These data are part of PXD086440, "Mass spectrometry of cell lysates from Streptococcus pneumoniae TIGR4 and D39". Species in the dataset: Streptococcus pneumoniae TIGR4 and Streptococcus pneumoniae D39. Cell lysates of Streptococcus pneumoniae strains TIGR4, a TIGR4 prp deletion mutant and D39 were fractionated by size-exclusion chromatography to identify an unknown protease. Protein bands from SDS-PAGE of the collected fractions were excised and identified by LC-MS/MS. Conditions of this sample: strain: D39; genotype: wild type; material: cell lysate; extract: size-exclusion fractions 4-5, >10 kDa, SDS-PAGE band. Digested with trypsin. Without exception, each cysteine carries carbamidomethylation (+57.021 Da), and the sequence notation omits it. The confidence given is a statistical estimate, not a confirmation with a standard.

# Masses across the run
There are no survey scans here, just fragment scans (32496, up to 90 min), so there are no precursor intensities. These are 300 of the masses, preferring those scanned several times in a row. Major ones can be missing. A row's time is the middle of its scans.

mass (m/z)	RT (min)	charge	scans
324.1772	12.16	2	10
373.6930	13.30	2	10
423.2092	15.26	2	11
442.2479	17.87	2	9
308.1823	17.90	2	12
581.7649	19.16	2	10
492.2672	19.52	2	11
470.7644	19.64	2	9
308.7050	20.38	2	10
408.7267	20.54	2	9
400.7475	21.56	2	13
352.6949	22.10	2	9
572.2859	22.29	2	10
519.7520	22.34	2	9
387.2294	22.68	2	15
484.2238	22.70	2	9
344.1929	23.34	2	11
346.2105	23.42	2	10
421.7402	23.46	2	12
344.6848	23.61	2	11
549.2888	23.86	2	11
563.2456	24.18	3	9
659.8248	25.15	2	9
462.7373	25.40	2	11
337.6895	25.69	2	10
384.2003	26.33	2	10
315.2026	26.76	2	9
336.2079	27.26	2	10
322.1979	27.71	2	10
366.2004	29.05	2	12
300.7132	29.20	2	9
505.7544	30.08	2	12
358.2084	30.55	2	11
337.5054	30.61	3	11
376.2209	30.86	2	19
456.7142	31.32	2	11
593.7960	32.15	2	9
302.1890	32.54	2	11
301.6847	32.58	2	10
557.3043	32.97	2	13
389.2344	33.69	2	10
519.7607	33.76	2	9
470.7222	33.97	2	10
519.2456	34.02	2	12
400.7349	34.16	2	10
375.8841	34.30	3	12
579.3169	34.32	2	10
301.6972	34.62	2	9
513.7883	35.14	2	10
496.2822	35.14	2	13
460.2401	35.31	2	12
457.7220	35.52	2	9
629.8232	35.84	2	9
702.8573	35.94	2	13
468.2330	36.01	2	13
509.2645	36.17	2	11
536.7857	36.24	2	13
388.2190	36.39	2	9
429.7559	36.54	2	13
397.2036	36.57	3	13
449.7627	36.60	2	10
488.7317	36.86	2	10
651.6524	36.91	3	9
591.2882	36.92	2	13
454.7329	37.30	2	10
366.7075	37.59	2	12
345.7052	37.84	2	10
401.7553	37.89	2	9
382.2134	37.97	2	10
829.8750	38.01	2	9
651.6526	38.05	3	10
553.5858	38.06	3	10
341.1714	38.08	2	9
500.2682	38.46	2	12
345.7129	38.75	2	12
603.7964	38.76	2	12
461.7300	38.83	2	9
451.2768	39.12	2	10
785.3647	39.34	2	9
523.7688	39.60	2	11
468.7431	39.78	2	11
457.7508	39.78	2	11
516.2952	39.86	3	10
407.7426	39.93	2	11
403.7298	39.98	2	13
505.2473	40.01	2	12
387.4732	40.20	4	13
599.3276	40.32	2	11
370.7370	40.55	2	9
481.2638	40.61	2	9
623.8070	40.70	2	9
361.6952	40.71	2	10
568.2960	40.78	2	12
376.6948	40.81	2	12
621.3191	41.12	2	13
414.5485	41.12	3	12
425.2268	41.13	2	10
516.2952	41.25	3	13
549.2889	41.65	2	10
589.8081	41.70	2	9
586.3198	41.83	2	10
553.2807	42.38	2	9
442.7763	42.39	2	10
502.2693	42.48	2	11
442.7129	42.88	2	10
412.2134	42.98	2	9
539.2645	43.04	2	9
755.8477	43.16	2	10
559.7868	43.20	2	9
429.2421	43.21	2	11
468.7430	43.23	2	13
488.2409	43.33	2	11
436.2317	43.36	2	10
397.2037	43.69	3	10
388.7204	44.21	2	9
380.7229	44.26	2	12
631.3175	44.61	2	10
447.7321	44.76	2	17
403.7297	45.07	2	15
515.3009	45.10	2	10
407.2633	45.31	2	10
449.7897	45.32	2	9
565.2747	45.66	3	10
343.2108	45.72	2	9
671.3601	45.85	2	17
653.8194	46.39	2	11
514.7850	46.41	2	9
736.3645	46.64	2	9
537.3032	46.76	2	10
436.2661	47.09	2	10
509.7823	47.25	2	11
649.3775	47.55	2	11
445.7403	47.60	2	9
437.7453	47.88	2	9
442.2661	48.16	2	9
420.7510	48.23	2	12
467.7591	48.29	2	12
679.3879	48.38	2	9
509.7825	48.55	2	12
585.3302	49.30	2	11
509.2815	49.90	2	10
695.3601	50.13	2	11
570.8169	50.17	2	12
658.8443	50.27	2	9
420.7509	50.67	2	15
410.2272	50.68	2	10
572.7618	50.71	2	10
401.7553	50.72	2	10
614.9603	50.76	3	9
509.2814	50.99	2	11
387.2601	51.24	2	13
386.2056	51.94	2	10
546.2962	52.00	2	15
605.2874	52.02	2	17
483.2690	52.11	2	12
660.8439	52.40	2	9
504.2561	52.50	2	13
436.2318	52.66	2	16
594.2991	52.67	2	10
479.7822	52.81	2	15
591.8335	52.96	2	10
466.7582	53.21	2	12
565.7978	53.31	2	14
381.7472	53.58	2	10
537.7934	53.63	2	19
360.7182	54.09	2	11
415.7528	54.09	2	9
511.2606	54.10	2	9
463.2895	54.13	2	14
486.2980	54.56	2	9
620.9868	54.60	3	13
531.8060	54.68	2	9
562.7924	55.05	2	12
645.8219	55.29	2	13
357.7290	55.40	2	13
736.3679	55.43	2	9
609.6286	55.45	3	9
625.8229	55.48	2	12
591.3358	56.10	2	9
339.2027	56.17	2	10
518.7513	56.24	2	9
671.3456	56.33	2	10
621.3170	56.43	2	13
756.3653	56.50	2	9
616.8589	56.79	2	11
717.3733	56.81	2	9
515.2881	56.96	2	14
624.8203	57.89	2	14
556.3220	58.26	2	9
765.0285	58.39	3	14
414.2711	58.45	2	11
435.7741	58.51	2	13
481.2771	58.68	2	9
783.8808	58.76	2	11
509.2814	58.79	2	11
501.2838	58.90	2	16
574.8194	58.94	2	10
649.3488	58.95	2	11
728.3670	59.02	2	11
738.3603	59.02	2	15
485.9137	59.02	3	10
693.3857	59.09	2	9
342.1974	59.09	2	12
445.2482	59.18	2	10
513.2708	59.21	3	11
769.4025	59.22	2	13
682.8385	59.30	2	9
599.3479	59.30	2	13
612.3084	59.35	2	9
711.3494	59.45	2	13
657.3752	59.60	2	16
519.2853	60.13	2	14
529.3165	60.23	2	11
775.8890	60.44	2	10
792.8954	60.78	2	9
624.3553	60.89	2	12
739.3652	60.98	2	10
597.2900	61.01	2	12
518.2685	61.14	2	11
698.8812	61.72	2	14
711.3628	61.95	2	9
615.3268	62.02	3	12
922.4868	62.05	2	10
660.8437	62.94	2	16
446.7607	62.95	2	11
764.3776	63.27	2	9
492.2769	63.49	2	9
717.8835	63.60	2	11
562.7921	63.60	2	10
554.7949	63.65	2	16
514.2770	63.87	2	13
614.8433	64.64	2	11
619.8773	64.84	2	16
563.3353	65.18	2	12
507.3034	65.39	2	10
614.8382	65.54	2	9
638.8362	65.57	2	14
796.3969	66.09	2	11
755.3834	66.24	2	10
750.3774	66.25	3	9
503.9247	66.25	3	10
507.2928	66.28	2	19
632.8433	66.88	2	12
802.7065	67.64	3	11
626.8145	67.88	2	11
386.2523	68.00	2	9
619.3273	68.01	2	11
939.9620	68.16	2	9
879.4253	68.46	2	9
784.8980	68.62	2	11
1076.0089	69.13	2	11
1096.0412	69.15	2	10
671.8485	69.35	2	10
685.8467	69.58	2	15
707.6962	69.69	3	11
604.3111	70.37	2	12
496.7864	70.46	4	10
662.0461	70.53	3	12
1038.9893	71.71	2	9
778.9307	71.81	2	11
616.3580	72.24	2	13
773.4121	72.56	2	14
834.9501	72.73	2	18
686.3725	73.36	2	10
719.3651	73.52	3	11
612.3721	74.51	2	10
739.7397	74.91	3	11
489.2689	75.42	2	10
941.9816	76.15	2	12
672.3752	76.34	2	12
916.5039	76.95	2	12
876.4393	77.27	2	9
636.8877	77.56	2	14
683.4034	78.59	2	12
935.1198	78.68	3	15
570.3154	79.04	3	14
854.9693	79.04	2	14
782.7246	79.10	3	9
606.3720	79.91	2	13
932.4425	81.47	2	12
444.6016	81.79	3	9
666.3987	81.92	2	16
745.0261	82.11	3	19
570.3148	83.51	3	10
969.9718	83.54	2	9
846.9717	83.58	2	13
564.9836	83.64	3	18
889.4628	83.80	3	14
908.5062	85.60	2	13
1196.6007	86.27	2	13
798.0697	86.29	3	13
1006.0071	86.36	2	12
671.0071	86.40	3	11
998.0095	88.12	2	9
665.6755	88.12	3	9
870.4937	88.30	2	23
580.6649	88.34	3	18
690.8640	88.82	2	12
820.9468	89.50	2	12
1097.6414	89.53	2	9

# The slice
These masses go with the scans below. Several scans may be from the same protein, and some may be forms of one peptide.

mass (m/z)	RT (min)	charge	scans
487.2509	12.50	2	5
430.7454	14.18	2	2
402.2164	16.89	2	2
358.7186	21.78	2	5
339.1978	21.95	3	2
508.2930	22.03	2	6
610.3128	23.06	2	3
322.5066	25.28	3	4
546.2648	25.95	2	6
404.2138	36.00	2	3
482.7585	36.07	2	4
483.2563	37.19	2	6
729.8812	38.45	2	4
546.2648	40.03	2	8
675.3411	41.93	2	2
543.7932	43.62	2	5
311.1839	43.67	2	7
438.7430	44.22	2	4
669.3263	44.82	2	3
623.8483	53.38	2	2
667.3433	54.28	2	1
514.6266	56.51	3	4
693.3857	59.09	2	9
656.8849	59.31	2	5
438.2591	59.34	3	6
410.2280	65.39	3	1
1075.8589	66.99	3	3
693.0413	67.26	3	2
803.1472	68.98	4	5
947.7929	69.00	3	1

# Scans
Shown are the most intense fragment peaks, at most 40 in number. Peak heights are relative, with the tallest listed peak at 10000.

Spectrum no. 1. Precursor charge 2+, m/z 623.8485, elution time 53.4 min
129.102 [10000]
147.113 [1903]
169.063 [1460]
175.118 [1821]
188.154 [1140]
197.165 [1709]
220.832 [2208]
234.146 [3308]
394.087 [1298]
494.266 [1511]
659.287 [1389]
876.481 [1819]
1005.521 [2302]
Rank 1: KLEGEITELSK - 90%
From: Peptidoglycan hydrolase PcsB (pcsB, A0A0H2ZQ76)
Annotated peaks:
y1: 147.11
y2: 234.15
y8: 876.48
y9: 1005.52
y1-H2O: 129.10

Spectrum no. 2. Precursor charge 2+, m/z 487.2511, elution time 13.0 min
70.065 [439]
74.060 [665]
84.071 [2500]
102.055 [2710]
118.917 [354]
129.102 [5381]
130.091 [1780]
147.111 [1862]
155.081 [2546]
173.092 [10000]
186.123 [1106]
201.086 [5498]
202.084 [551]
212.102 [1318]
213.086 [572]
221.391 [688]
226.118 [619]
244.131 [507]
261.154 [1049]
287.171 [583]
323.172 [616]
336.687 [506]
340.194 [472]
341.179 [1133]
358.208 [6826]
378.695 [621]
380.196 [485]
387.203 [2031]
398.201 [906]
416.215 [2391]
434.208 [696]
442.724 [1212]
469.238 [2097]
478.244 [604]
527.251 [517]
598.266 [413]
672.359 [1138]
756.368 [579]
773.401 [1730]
Rank 1: AETGKEPNK - 99%
From: Chaperone protein DnaK (dnaK, P95829)
Annotated peaks:
y1: 147.11
y2: 261.15
y3: 358.21
y6: 672.36
y6^2+: 336.69
y7: 773.40
y7^2+: 387.20
b2: 201.09
b5^2+: 244.13
y1-H2O: 129.10
y3-H2O: 340.19
y3-NH3: 341.18
y7-NH3^2+: 378.70
y8-H2O^2+: 442.72
b5-H2O: 469.24
a2: 173.09
p-H2O^2+: 478.24
internal-GK: 186.12
internal-PN: 212.10
internal-TGK: 287.17
immonium P: 70.07
immonium T: 74.06
immonium E: 102.06

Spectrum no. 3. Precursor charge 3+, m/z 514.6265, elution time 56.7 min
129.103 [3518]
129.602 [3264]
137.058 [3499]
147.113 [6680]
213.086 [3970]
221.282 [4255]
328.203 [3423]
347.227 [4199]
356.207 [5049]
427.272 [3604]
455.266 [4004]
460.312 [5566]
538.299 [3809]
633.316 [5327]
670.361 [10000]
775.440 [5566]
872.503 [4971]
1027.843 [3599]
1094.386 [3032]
Rank 1: RQAVTNPDTVISIK - 90%
From: Chaperone protein DnaK (dnaK, P95829)
Annotated peaks:
y1: 147.11
y3: 347.23
y4: 460.31
y8: 872.50
b3: 356.21
b4: 455.27
b6: 670.36
y1-H2O: 129.10
b12-NH3^2+: 633.32
a3: 328.20
internal-PD: 213.09

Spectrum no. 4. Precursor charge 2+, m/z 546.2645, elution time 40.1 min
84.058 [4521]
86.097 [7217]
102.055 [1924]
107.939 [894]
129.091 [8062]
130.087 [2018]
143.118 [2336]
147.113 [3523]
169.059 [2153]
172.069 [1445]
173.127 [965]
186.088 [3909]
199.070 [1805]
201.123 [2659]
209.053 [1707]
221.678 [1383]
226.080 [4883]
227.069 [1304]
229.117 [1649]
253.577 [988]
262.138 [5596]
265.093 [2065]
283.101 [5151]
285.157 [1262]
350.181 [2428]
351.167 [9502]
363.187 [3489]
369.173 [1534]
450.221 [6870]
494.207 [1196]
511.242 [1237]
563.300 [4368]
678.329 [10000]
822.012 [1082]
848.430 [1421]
Rank 1: ENGIDLSTDK - 99%
From: Chaperone protein DnaK (dnaK, P95829)
Annotated peaks:
y1: 147.11
y2: 262.14
y3: 363.19
y4: 450.22
y5: 563.30
y6: 678.33
y8: 848.43
y1-NH3: 130.09
b2-H2O: 226.08
b2-NH3: 227.07
b3-H2O: 283.10
a1: 102.06
internal-LS-CO: 173.13
internal-LS: 201.12
internal-ID: 229.12
internal-NGI: 285.16
immonium L/I: 86.10

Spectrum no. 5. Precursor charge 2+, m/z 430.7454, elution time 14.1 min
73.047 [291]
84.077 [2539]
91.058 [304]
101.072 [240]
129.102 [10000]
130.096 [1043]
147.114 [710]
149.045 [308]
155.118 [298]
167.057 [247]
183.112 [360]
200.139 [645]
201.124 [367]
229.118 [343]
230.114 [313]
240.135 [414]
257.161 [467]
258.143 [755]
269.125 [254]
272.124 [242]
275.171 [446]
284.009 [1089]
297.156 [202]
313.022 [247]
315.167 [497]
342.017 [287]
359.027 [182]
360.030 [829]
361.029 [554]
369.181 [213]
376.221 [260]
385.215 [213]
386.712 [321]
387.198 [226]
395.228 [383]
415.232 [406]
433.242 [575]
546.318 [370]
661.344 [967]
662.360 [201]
Rank 1: AKDLGTQK - 99%
From: Chaperone protein DnaK (dnaK, P95829)
Annotated peaks:
y1: 147.11
y2: 275.17
y3: 376.22
y4: 433.24
y5: 546.32
y6: 661.34
y7^2+: 395.23
b2: 200.14
b3: 315.17
y1-H2O: 129.10
y2-H2O: 257.16
y2-NH3: 258.14
y4-H2O: 415.23
y7-NH3^2+: 386.71
b2-NH3: 183.11
b3-H2O: 297.16
immonium Q: 101.07

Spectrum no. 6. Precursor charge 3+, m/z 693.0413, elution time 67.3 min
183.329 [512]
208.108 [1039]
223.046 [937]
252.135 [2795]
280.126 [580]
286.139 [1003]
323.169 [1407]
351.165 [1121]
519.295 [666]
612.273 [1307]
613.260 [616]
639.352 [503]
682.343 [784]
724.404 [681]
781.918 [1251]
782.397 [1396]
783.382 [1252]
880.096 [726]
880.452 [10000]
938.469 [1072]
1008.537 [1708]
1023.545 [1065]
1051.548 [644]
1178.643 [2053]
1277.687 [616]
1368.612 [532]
Rank 1: QPAAFNGIVGLKPTYGTVSR at M+1 - 90%
From: Glutamyl-tRNA(Gln) amidotransferase subunit A (gatA, Q04M41)
Annotated peaks:
y5: 519.30
y6: 682.34
y7: 783.38
y8: 880.45
y9: 1008.54
y11: 1178.64
y12: 1277.69
y12^2+: 639.35
y14^2+: 724.40
b2-H2O: 208.11
b3-NH3: 280.13
b4-NH3: 351.17
b6-NH3: 612.27
b8-NH3: 782.40
b10-NH3: 938.47
b11-NH3: 1051.55

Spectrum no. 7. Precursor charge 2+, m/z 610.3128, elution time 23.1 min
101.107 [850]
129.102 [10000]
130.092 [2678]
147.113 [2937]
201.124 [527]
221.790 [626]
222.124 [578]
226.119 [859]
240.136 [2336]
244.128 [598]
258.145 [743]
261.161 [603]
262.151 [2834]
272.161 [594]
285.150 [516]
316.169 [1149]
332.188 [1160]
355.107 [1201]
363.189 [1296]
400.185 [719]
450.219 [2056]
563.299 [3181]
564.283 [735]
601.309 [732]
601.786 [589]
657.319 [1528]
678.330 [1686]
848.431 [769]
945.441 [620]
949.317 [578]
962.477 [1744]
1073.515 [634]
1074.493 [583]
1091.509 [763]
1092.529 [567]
Against scan 4, this peptide measures about 128.10 Da heavier. Shared peaks include that scan's y1, y3, y4, y5, y6 and y8.
Rank 1: KENGIDLSTDK - 99%
From: Chaperone protein DnaK (dnaK, P95829)
Annotated peaks:
y1: 147.11
y3: 363.19
y4: 450.22
y5: 563.30
y6: 678.33
y8: 848.43
y9: 962.48
y10: 1091.51
b2: 258.15
b6: 657.32
b10: 1073.52
y1-H2O: 129.10
y2-H2O: 244.13
y9-NH3: 945.44
y10-NH3: 1074.49
b2-H2O: 240.14
a1: 101.11
p-H2O^2+: 601.31
internal-LS: 201.12
internal-NGID: 400.19

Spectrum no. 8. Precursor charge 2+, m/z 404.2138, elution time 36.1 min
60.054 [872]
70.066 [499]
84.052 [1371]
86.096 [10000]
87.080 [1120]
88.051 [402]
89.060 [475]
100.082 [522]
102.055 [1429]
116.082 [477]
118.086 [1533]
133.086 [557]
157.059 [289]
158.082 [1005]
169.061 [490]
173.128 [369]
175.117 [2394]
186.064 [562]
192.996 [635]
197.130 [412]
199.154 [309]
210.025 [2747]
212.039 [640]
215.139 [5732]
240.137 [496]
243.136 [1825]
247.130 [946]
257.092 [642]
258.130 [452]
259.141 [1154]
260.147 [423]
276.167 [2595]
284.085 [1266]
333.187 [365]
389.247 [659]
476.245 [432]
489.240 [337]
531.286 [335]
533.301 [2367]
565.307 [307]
Rank 1: not identified

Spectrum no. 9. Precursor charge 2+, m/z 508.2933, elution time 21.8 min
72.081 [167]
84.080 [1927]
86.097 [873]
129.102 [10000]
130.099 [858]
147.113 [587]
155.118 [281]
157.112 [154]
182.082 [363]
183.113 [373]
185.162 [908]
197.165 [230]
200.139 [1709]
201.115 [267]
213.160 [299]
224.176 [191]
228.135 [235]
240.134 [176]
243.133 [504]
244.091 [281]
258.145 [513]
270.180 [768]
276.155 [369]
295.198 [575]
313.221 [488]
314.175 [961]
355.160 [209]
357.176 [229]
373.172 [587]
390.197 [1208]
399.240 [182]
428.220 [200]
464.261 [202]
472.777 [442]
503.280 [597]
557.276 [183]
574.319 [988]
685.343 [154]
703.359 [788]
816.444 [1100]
Rank 1: AKLEALNEK - 99%
From: a variant or close relative of Chaperone protein DnaK (dnaK, P95829)
Annotated peaks:
y1: 147.11
y2: 276.16
y3: 390.20
y4: 503.28
y5: 574.32
y6: 703.36
y7: 816.44
y8^2+: 472.78
b2: 200.14
b3: 313.22
y1-H2O: 129.10
y2-H2O: 258.15
y3-NH3: 373.17
y6-H2O: 685.34
y8-NH3^2+: 464.26
b2-NH3: 183.11
internal-LNE: 357.18
immonium K-NH3: 84.08
immonium L/I: 86.10

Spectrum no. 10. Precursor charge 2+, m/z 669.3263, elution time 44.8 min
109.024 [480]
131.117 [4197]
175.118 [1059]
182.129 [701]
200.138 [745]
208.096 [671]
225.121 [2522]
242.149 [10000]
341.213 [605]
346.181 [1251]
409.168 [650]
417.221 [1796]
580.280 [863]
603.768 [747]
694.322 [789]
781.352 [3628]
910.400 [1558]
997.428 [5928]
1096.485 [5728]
Rank 1: IQVSESNYAGNR - 99%
From: Peptidoglycan hydrolase PcsB (pcsB, A0A0H2ZQ76)
Annotated peaks:
y1: 175.12
y3: 346.18
y4: 417.22
y5: 580.28
y6: 694.32
y7: 781.35
y8: 910.40
y9: 997.43
y10: 1096.49
b2: 242.15
b3: 341.21
y11-H2O^2+: 603.77
b2-NH3: 225.12

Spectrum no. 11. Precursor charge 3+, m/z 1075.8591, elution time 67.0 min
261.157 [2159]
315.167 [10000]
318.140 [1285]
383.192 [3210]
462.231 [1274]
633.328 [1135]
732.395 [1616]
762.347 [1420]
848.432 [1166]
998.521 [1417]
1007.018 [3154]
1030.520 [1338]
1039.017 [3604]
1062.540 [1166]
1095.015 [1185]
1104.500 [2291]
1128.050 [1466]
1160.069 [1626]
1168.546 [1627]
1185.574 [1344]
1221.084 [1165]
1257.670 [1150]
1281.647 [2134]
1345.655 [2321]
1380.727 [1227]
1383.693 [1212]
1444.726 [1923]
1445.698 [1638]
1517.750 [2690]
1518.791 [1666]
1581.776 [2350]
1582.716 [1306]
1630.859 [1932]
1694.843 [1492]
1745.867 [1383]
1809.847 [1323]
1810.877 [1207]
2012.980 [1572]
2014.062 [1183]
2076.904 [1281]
Rank 1: SQVFSTAADNQPAVDIHVLQGERPM[+15.9949]AADNK - 90%
From: Chaperone protein DnaK (dnaK, P95829)
Annotated peaks:
y2: 261.16
y7: 762.35
y10: 1104.50
y12: 1345.66
y13: 1444.73
y14: 1581.78
y15: 1694.84
y19^2+: 1039.02
y21^2+: 1160.07
b3: 315.17
b4: 462.23
y12-CH4SO: 1281.65
y13-CH4SO: 1380.73
y15-CH4SO: 1630.86
y19-NH3^2+: 1030.52
internal-PAVD: 383.19

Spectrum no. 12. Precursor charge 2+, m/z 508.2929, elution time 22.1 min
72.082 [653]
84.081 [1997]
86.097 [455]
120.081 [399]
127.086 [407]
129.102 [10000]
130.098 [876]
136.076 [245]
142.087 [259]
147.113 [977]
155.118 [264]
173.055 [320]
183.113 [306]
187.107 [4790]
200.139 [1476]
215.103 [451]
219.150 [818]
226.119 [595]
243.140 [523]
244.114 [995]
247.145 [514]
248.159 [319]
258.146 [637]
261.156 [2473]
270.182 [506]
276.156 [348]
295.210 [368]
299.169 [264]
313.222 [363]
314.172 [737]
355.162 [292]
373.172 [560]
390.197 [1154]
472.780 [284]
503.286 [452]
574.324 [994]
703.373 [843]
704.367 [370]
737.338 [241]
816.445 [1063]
The same precursor as scan 9 and at about the same time. The peaks in common include that scan's y1, y2, y3, y4, y5, y6, y7 and y8^2+.
Rank 1: AKLEALNEK - 99%
From: a variant or close relative of Chaperone protein DnaK (dnaK, P95829)
Annotated peaks:
y1: 147.11
y2: 276.16
y3: 390.20
y4: 503.29
y5: 574.32
y6: 703.37
y7: 816.45
y8^2+: 472.78
b2: 200.14
b3: 313.22
y1-H2O: 129.10
y2-H2O: 258.15
y3-NH3: 373.17
y4-H2O^2+: 243.14
b2-NH3: 183.11
b3-H2O: 295.21
internal-ALN: 299.17
internal-LEA: 314.17
immonium K-NH3: 84.08
immonium L/I: 86.10

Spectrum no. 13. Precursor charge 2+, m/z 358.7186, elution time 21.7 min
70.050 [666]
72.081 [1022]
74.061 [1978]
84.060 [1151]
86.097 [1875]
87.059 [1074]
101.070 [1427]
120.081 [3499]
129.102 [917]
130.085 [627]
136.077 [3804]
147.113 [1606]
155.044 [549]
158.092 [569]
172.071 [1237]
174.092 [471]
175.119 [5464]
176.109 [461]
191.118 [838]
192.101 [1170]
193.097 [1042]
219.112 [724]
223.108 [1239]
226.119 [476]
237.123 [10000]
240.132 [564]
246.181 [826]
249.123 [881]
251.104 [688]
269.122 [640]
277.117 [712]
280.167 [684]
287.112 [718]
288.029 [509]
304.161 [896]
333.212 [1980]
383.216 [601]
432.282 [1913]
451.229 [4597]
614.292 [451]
Rank 1: NGIVSVK - 99%
From: Chaperone protein DnaK (dnaK, P95829)
Annotated peaks:
y1: 147.11
y2: 246.18
y3: 333.21
y4: 432.28
b2: 172.07
y1-H2O: 129.10
y1-NH3: 130.09
b2-NH3: 155.04
immonium V: 72.08
immonium L/I: 86.10

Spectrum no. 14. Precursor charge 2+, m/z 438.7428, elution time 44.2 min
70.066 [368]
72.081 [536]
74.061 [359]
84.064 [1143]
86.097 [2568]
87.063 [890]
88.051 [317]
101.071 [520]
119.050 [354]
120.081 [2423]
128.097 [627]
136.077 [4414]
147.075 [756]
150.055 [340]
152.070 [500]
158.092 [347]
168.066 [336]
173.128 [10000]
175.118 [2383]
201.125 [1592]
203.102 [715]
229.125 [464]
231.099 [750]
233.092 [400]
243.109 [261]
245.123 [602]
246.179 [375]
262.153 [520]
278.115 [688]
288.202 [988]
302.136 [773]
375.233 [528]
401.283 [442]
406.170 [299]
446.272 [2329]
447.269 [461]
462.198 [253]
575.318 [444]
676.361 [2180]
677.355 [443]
Rank 1: SITEAISR - 99%
From: Peptidoglycan hydrolase PcsB (pcsB, A0A0H2ZQ76)
Annotated peaks:
y1: 175.12
y2: 262.15
y3: 375.23
y4: 446.27
y5: 575.32
y6: 676.36
b2: 201.13
y1-NH3: 158.09
y2-NH3: 245.12
a2: 173.13
internal-TE-CO: 203.10
internal-TE: 231.10
internal-TEA: 302.14
immonium T: 74.06
immonium L/I: 86.10

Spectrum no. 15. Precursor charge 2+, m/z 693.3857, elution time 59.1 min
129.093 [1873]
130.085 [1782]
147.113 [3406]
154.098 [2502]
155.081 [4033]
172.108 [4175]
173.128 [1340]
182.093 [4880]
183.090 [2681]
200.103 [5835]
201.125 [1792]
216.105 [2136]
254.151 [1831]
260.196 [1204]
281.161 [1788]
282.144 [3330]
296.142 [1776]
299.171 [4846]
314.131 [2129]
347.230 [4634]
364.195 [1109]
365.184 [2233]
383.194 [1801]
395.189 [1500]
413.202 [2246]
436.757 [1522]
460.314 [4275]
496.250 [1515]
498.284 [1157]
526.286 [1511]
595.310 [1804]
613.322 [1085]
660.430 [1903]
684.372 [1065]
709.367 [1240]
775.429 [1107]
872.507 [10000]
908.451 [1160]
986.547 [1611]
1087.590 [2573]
Against scan 3, the neutral mass is about 156.10 Da lighter. The peaks in common include that scan's y1, y3, y4 and y8. Moved by the same mass: that scan's b3 to 200.10 (b2 here), b4 to 299.17 (b3 here).
Rank 1: QAVTNPDTVISIK - 99%
From: Chaperone protein DnaK (dnaK, P95829)
Annotated peaks:
y1: 147.11
y2: 260.20
y3: 347.23
y4: 460.31
y6: 660.43
y8: 872.51
y8^2+: 436.76
y9: 986.55
y10: 1087.59
b2: 200.10
b3: 299.17
y1-NH3: 130.09
b2-H2O: 182.09
b3-H2O: 281.16
b3-NH3: 282.14
b4-NH3: 383.19
b5-H2O: 496.25
b9-H2O: 908.45
a2: 172.11
p-H2O^2+: 684.37
internal-VT-CO: 173.13
internal-VT: 201.13
internal-PDTV: 413.20
internal-PDTVI: 526.29
internal-PDTVIS: 613.32

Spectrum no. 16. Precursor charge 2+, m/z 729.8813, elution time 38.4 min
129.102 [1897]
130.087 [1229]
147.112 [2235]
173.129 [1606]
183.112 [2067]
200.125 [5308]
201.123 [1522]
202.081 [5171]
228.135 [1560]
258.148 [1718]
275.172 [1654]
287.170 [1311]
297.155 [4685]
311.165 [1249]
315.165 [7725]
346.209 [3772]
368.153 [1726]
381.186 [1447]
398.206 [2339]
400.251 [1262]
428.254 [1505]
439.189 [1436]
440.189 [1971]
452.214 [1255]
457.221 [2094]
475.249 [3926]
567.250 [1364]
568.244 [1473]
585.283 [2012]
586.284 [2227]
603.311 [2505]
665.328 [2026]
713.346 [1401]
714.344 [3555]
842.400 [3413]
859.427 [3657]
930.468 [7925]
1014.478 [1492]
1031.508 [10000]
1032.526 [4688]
Rank 1: ISNLTAQQQEAQK - 99%
From: Peptidoglycan hydrolase PcsB (pcsB, A0A0H2ZQ76)
Annotated peaks:
y1: 147.11
y2: 275.17
y3: 346.21
y4: 475.25
y5: 603.31
y7: 859.43
y8: 930.47
y9: 1031.51
b2: 201.12
b3: 315.17
b4: 428.25
y1-H2O: 129.10
y1-NH3: 130.09
y2-NH3: 258.15
y5-NH3: 586.28
y6-H2O: 713.35
y6-NH3: 714.34
y7-NH3: 842.40
y8-NH3^2+: 457.22
y9-NH3: 1014.48
b2-H2O: 183.11
b3-H2O: 297.16
a2: 173.13
a3: 287.17
internal-SN: 202.08
internal-NL: 228.14

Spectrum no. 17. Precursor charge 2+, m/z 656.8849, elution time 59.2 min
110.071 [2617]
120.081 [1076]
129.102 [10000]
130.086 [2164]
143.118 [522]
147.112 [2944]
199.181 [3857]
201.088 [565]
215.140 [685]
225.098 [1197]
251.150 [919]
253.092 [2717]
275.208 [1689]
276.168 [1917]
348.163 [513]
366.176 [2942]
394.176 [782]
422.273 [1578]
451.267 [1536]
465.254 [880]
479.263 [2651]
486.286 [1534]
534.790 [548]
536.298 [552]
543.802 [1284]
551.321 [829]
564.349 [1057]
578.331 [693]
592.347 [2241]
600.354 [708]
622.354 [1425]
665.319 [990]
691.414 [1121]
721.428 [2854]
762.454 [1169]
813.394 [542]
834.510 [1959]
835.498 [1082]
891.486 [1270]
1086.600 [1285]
Rank 1: IIDHLVAEFKK - 99%
From: Chaperone protein DnaK (dnaK, P95829)
Annotated peaks:
y1: 147.11
y2: 275.21
y3: 422.27
y4: 551.32
y5: 622.35
y6: 721.43
y7: 834.51
y8^2+: 486.29
y9: 1086.60
y9^2+: 543.80
b4: 479.26
b5: 592.35
b6: 691.41
b7: 762.45
b8: 891.49
y1-H2O: 129.10
y1-NH3: 130.09
y9-H2O^2+: 534.79
a2: 199.18
a4: 451.27
a5: 564.35
internal-AE: 201.09
internal-DH-CO: 225.10
internal-HL: 251.15
internal-DH: 253.09
internal-IDH: 366.18
immonium H: 110.07
immonium F: 120.08

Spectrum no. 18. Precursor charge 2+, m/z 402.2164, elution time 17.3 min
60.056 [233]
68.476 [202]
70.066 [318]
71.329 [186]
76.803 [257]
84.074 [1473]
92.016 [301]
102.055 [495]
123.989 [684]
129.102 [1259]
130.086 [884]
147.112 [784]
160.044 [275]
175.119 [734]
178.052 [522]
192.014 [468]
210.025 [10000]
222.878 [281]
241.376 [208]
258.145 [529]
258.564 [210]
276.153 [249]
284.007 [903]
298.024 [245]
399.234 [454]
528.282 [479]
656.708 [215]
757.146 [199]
Rank 1: KAEQAEK - 35%
From: PspA (A0A1W6AZ89), if the peptide is right
Annotated peaks:
y1: 147.11
y2: 276.15
b5: 528.28
y1-H2O: 129.10
y1-NH3: 130.09
y2-H2O: 258.15
immonium E: 102.06

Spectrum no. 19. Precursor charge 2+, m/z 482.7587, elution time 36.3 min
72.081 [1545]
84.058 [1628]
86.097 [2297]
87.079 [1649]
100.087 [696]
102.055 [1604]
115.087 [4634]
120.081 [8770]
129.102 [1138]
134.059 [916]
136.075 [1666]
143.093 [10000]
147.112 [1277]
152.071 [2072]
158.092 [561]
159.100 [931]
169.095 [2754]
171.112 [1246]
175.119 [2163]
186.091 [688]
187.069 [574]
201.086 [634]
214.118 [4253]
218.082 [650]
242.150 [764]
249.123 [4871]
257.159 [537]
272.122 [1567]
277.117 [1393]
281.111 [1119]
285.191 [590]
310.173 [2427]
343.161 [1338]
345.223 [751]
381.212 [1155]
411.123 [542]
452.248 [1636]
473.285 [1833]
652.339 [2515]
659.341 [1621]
Rank 1: AAAVAEAAYK - 99%
From: Peptidoglycan hydrolase PcsB (pcsB, A0A0H2ZQ76)
Annotated peaks:
y1: 147.11
y2: 310.17
y3: 381.21
y4: 452.25
y6: 652.34
b3: 214.12
y1-H2O: 129.10
a2: 115.09
internal-AAV: 242.15
internal-AEA: 272.12
internal-AEAA: 343.16
immonium V: 72.08
immonium E: 102.06
immonium Y: 136.08

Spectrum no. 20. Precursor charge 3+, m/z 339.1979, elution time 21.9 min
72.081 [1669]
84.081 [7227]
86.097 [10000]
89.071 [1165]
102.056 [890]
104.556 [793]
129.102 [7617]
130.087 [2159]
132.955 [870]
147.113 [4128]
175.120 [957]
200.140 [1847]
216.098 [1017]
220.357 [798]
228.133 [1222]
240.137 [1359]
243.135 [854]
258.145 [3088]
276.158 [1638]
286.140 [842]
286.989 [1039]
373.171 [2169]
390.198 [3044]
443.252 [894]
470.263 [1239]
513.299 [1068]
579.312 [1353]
The same neutral mass as scan 9, at another charge and at about the same time. Recurring here: scan 9's b2, y1, y2 and y3.
Rank 1: AKLEALNEK - 99%
From: a variant or close relative of Chaperone protein DnaK (dnaK, P95829)
Annotated peaks:
y1: 147.11
y2: 276.16
y3: 390.20
b2: 200.14
b5: 513.30
y1-H2O: 129.10
y1-NH3: 130.09
y2-H2O: 258.15
y3-NH3: 373.17
internal-LN: 228.13
internal-LE: 243.14
immonium K-NH3: 84.08
immonium L/I: 86.10
immonium E: 102.06

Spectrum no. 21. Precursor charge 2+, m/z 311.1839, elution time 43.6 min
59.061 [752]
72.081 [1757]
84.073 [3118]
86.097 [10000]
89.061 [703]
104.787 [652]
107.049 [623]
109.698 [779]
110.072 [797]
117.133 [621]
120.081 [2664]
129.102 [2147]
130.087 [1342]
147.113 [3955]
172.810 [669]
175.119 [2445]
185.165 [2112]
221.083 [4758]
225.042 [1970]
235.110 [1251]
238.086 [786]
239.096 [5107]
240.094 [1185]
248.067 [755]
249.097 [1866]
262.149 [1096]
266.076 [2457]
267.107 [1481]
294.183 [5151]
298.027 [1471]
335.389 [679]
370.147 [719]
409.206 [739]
Rank 1: unassigned

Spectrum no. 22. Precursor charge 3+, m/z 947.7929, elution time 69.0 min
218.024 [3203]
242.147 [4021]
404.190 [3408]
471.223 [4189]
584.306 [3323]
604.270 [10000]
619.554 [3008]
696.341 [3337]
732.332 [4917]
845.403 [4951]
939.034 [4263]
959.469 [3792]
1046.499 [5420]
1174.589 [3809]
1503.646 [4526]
Rank 1: QVDQIQEQVSAIQAEQSNLQAENDR - 90%
From: Peptidoglycan hydrolase PcsB (pcsB, A0A0H2ZQ76)
Annotated peaks:
y3: 404.19
y5: 604.27
y6: 732.33
y7: 845.40
y8: 959.47
y9: 1046.50
b4: 471.22
b5: 584.31

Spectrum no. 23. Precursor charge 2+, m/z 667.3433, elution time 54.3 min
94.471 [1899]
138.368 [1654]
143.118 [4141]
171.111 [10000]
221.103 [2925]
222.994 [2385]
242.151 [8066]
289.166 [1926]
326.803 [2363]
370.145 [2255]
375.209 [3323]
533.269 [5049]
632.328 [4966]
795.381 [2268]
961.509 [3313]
Rank 1: VAAMSEIVSANNK - 90%
From: Peptidoglycan hydrolase PcsB (pcsB, A0A0H2ZQ76)
Annotated peaks:
y5: 533.27
y6: 632.33
y9: 961.51
b2: 171.11
b3: 242.15
a2: 143.12

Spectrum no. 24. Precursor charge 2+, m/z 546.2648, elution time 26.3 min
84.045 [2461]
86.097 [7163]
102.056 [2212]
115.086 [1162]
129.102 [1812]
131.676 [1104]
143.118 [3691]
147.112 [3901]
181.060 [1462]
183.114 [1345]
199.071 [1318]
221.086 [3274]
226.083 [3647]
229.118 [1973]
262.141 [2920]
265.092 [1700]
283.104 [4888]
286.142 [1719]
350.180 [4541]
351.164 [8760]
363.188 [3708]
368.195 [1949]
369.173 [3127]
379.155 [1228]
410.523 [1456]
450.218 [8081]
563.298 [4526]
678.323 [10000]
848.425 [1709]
Same precursor as scan 4, but 14 min earlier. The peaks in common include scan 4's y1, y2, y3, y4, y5, y6 and y8.
Rank 1: ENGIDLSTDK - 99%
From: Chaperone protein DnaK (dnaK, P95829)
Annotated peaks:
y1: 147.11
y2: 262.14
y3: 363.19
y4: 450.22
y5: 563.30
y6: 678.32
y8: 848.43
y1-H2O: 129.10
b2-H2O: 226.08
b3-H2O: 283.10
a1: 102.06
internal-ID: 229.12
immonium E-H2O: 84.05
immonium L/I: 86.10

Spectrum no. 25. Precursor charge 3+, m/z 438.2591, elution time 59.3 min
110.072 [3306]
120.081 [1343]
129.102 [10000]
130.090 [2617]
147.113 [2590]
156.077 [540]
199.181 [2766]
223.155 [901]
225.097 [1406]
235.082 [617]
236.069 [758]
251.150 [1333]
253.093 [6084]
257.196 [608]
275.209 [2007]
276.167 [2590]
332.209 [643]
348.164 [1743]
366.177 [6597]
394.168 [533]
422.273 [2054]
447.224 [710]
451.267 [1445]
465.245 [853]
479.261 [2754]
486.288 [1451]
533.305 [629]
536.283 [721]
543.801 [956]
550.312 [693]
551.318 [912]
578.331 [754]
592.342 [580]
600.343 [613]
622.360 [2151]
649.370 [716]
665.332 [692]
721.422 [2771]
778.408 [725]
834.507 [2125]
Same neutral mass as scan 17, in a different charge state and at about the same time. Recurring here: that scan's y2, y3, y4, y5, y6, y7, y8^2+ and y9^2+.
Rank 1: IIDHLVAEFKK - 99%
From: Chaperone protein DnaK (dnaK, P95829)
Annotated peaks:
y1: 147.11
y2: 275.21
y3: 422.27
y4: 551.32
y4^2+: 276.17
y5: 622.36
y6: 721.42
y7: 834.51
y8^2+: 486.29
y9^2+: 543.80
y10^2+: 600.34
b4: 479.26
b5: 592.34
y1-H2O: 129.10
y2-H2O: 257.20
y4-H2O: 533.31
a2: 199.18
a4: 451.27
internal-HL-CO: 223.16
internal-DH-CO: 225.10
internal-HL: 251.15
internal-DH: 253.09
internal-IDH: 366.18
internal-VAEF: 447.22
internal-DHLV: 465.25
immonium H: 110.07
immonium F: 120.08

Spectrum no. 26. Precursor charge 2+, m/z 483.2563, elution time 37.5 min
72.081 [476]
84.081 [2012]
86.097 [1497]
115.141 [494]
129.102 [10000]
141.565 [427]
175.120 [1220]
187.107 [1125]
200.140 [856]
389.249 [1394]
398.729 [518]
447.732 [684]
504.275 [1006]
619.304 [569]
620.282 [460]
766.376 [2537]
Rank 1: AKFDDLTR - 99%
From: Chaperone protein DnaK (dnaK, P95829)
Annotated peaks:
y1: 175.12
y3: 389.25
y4: 504.28
y5: 619.30
y6: 766.38
y7^2+: 447.73
b2: 200.14
immonium K-NH3: 84.08
immonium L/I: 86.10

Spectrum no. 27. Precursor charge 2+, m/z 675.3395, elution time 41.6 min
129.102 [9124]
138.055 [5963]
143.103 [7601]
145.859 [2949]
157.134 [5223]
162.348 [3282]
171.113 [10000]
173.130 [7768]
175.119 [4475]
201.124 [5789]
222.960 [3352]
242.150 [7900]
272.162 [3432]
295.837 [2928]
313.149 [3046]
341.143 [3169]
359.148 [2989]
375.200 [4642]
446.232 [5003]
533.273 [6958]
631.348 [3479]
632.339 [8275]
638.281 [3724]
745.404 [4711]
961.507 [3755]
Compared with scan 23, this peptide measures about 15.99 Da heavier. Recurring here: scan 23's b2, b3, y5, y6 and y9.
Rank 1: VAAM[+15.9949]SEIVSANNK - 99%
From: Peptidoglycan hydrolase PcsB (pcsB, A0A0H2ZQ76)
Annotated peaks:
y3: 375.20
y4: 446.23
y5: 533.27
y6: 632.34
y9: 961.51
b2: 171.11
b3: 242.15
y1-H2O: 129.10

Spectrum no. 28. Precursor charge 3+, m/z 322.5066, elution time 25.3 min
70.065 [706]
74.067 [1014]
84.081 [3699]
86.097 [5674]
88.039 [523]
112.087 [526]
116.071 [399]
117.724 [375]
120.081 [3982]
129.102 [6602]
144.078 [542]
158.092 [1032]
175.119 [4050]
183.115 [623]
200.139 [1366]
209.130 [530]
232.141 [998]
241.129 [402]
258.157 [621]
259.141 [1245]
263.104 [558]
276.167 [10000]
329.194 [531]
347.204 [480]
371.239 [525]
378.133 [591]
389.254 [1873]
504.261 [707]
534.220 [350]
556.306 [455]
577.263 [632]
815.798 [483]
Same neutral mass as scan 26, at another charge, but 12 min earlier. Recurring here: scan 26's b2, y1 and y3.
Rank 1: AKFDDLTR - 98%
From: Chaperone protein DnaK (dnaK, P95829)
Annotated peaks:
y1: 175.12
y2: 276.17
y3: 389.25
b2: 200.14
b3: 347.20
b5: 577.26
y1-NH3: 158.09
y2-H2O: 258.16
y2-NH3: 259.14
y3-H2O: 371.24
b2-NH3: 183.12
b3-H2O: 329.19
internal-FD: 263.10
internal-FDD: 378.13
immonium K-NH3: 84.08
immonium L/I: 86.10
immonium D: 88.04
immonium R-NH3: 112.09
immonium F: 120.08

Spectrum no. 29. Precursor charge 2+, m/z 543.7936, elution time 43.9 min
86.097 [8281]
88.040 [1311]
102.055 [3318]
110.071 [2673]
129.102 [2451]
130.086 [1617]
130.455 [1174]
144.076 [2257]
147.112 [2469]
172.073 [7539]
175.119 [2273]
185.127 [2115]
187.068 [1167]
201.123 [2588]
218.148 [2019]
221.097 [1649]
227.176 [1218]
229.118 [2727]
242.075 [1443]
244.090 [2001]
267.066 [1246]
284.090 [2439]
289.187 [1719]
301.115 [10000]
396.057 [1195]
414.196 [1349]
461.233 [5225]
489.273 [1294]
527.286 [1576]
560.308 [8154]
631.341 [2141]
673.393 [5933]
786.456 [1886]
Rank 1: NGEIIVGDAAK - 99%
From: Chaperone protein DnaK (dnaK, P95829)
Annotated peaks:
y1: 147.11
y2: 218.15
y3: 289.19
y5: 461.23
y6: 560.31
y7: 673.39
b2: 172.07
b3: 301.12
b4: 414.20
b5: 527.29
y1-H2O: 129.10
y1-NH3: 130.09
y2-NH3: 201.12
b3-NH3: 284.09
a2: 144.08
internal-II: 227.18
immonium L/I: 86.10
immonium D: 88.04
immonium E: 102.06

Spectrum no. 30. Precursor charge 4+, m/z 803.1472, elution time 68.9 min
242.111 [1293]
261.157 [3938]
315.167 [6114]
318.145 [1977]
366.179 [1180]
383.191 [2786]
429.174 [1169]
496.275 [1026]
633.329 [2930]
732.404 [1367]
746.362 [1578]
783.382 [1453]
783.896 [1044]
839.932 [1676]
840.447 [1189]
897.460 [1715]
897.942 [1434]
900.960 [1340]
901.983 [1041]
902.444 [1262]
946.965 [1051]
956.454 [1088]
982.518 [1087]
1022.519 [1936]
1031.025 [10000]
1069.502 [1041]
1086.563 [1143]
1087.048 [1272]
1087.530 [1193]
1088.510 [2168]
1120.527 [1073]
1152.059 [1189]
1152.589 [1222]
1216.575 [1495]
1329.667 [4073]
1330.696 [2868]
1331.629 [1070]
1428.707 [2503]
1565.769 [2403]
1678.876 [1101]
Against scan 11, the neutral mass is about 16.00 Da lighter. Recurring here: scan 11's b3 and y2. Shifted by that mass: that scan's y7 to 746.36, y10 to 1088.51, y12 to 1329.67, y13 to 1428.71, y14 to 1565.77.
Rank 1: SQVFSTAADNQPAVDIHVLQGERPMAADNK - 90%
From: Chaperone protein DnaK (dnaK, P95829)
Annotated peaks:
y2: 261.16
y7: 746.36
y8: 902.44
y10: 1088.51
y11: 1216.58
y12: 1329.67
y13: 1428.71
y14: 1565.77
y14^2+: 783.38
y15: 1678.88
y15^2+: 839.93
y16^2+: 897.46
y18^2+: 982.52
y19^2+: 1031.03
y21^2+: 1152.06
b3: 315.17
y19-NH3^2+: 1022.52
y20-NH3^2+: 1086.56
internal-DIH: 366.18
internal-PAVD: 383.19
internal-ADNQ: 429.17
internal-PAVDI: 496.28

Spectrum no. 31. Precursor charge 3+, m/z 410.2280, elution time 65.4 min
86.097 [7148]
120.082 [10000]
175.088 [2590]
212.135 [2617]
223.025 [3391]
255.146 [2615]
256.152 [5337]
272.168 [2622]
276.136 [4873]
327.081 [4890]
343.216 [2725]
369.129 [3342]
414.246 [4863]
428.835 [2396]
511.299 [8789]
Rank 1: FQLTDIPAAPR - 90%
From: Chaperone protein DnaK (dnaK, P95829)
Annotated peaks:
y2: 272.17
y4: 414.25
y5: 511.30
y5^2+: 256.15
b2: 276.14
y2-NH3: 255.15
immonium L/I: 86.10
immonium F: 120.08

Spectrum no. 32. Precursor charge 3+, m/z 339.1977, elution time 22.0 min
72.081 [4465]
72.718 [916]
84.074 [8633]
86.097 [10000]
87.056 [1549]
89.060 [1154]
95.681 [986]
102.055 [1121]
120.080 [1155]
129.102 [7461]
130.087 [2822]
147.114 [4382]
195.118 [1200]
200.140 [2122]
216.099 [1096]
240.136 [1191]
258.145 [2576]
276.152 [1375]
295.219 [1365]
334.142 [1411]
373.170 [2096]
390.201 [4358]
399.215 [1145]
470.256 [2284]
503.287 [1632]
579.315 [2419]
The same neutral mass as scan 12, at another charge and at about the same time. Recurring here: scan 12's b2, y1, y3 and y4.
Rank 1: AKLEALNEK - 99%
From: a variant or close relative of Chaperone protein DnaK (dnaK, P95829)
Annotated peaks:
y1: 147.11
y3: 390.20
y4: 503.29
b2: 200.14
y1-H2O: 129.10
y1-NH3: 130.09
y2-H2O: 258.15
y3-NH3: 373.17
immonium L/I: 86.10
immonium N: 87.06
immonium E: 102.06

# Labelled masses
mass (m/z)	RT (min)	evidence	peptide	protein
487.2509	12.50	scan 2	AETGKEPNK	dnaK
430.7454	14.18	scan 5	AKDLGTQK	dnaK
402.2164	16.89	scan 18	KAEQAEK (only a guess)	PspA (A0A1W6AZ89), if the peptide is right
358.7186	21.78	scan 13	NGIVSVK	dnaK
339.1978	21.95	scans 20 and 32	AKLEALNEK	a variant or close relative of dnaK
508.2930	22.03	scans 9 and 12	AKLEALNEK	a variant or close relative of dnaK
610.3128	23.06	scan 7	KENGIDLSTDK	dnaK
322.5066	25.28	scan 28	AKFDDLTR	dnaK
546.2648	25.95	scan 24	ENGIDLSTDK	dnaK
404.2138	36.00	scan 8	unknown	-
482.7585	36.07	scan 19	AAAVAEAAYK	pcsB
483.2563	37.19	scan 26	AKFDDLTR	dnaK
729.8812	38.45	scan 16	ISNLTAQQQEAQK	pcsB
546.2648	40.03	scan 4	ENGIDLSTDK	dnaK
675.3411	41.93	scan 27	VAAM[+15.9949]SEIVSANNK	pcsB
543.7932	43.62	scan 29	NGEIIVGDAAK	dnaK
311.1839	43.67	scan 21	unknown	-
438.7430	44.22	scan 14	SITEAISR	pcsB
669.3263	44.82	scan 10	IQVSESNYAGNR	pcsB
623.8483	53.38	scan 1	KLEGEITELSK	pcsB
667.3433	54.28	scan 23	VAAMSEIVSANNK	pcsB
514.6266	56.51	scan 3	RQAVTNPDTVISIK	dnaK
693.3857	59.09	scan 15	QAVTNPDTVISIK	dnaK
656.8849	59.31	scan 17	IIDHLVAEFKK	dnaK
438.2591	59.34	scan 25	IIDHLVAEFKK	dnaK
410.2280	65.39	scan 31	FQLTDIPAAPR	dnaK
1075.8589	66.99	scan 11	SQVFSTAADNQPAVDIHVLQGERPM[+15.9949]AADNK	dnaK
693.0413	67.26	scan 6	QPAAFNGIVGLKPTYGTVSR at M+1	gatA
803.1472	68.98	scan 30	SQVFSTAADNQPAVDIHVLQGERPMAADNK	dnaK
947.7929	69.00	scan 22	QVDQIQEQVSAIQAEQSNLQAENDR	pcsB

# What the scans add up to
- Scans 1, 10, 14, 16, 19, 22, 23 and 27: 7 peptides of Peptidoglycan hydrolase PcsB (pcsB, A0A0H2ZQ76). These scans cover residues 41-78, 85-95, 129-149, 230-239 and 356-367 of its 392 residues.
- Scans 2, 3, 4, 5, 7, 9, 11, 12, 13, 15, 17, 20, 24, 25, 26, 28, 29, 30, 31 and 32: 13 peptides of Chaperone protein DnaK (dnaK, P95829) or of its close relatives.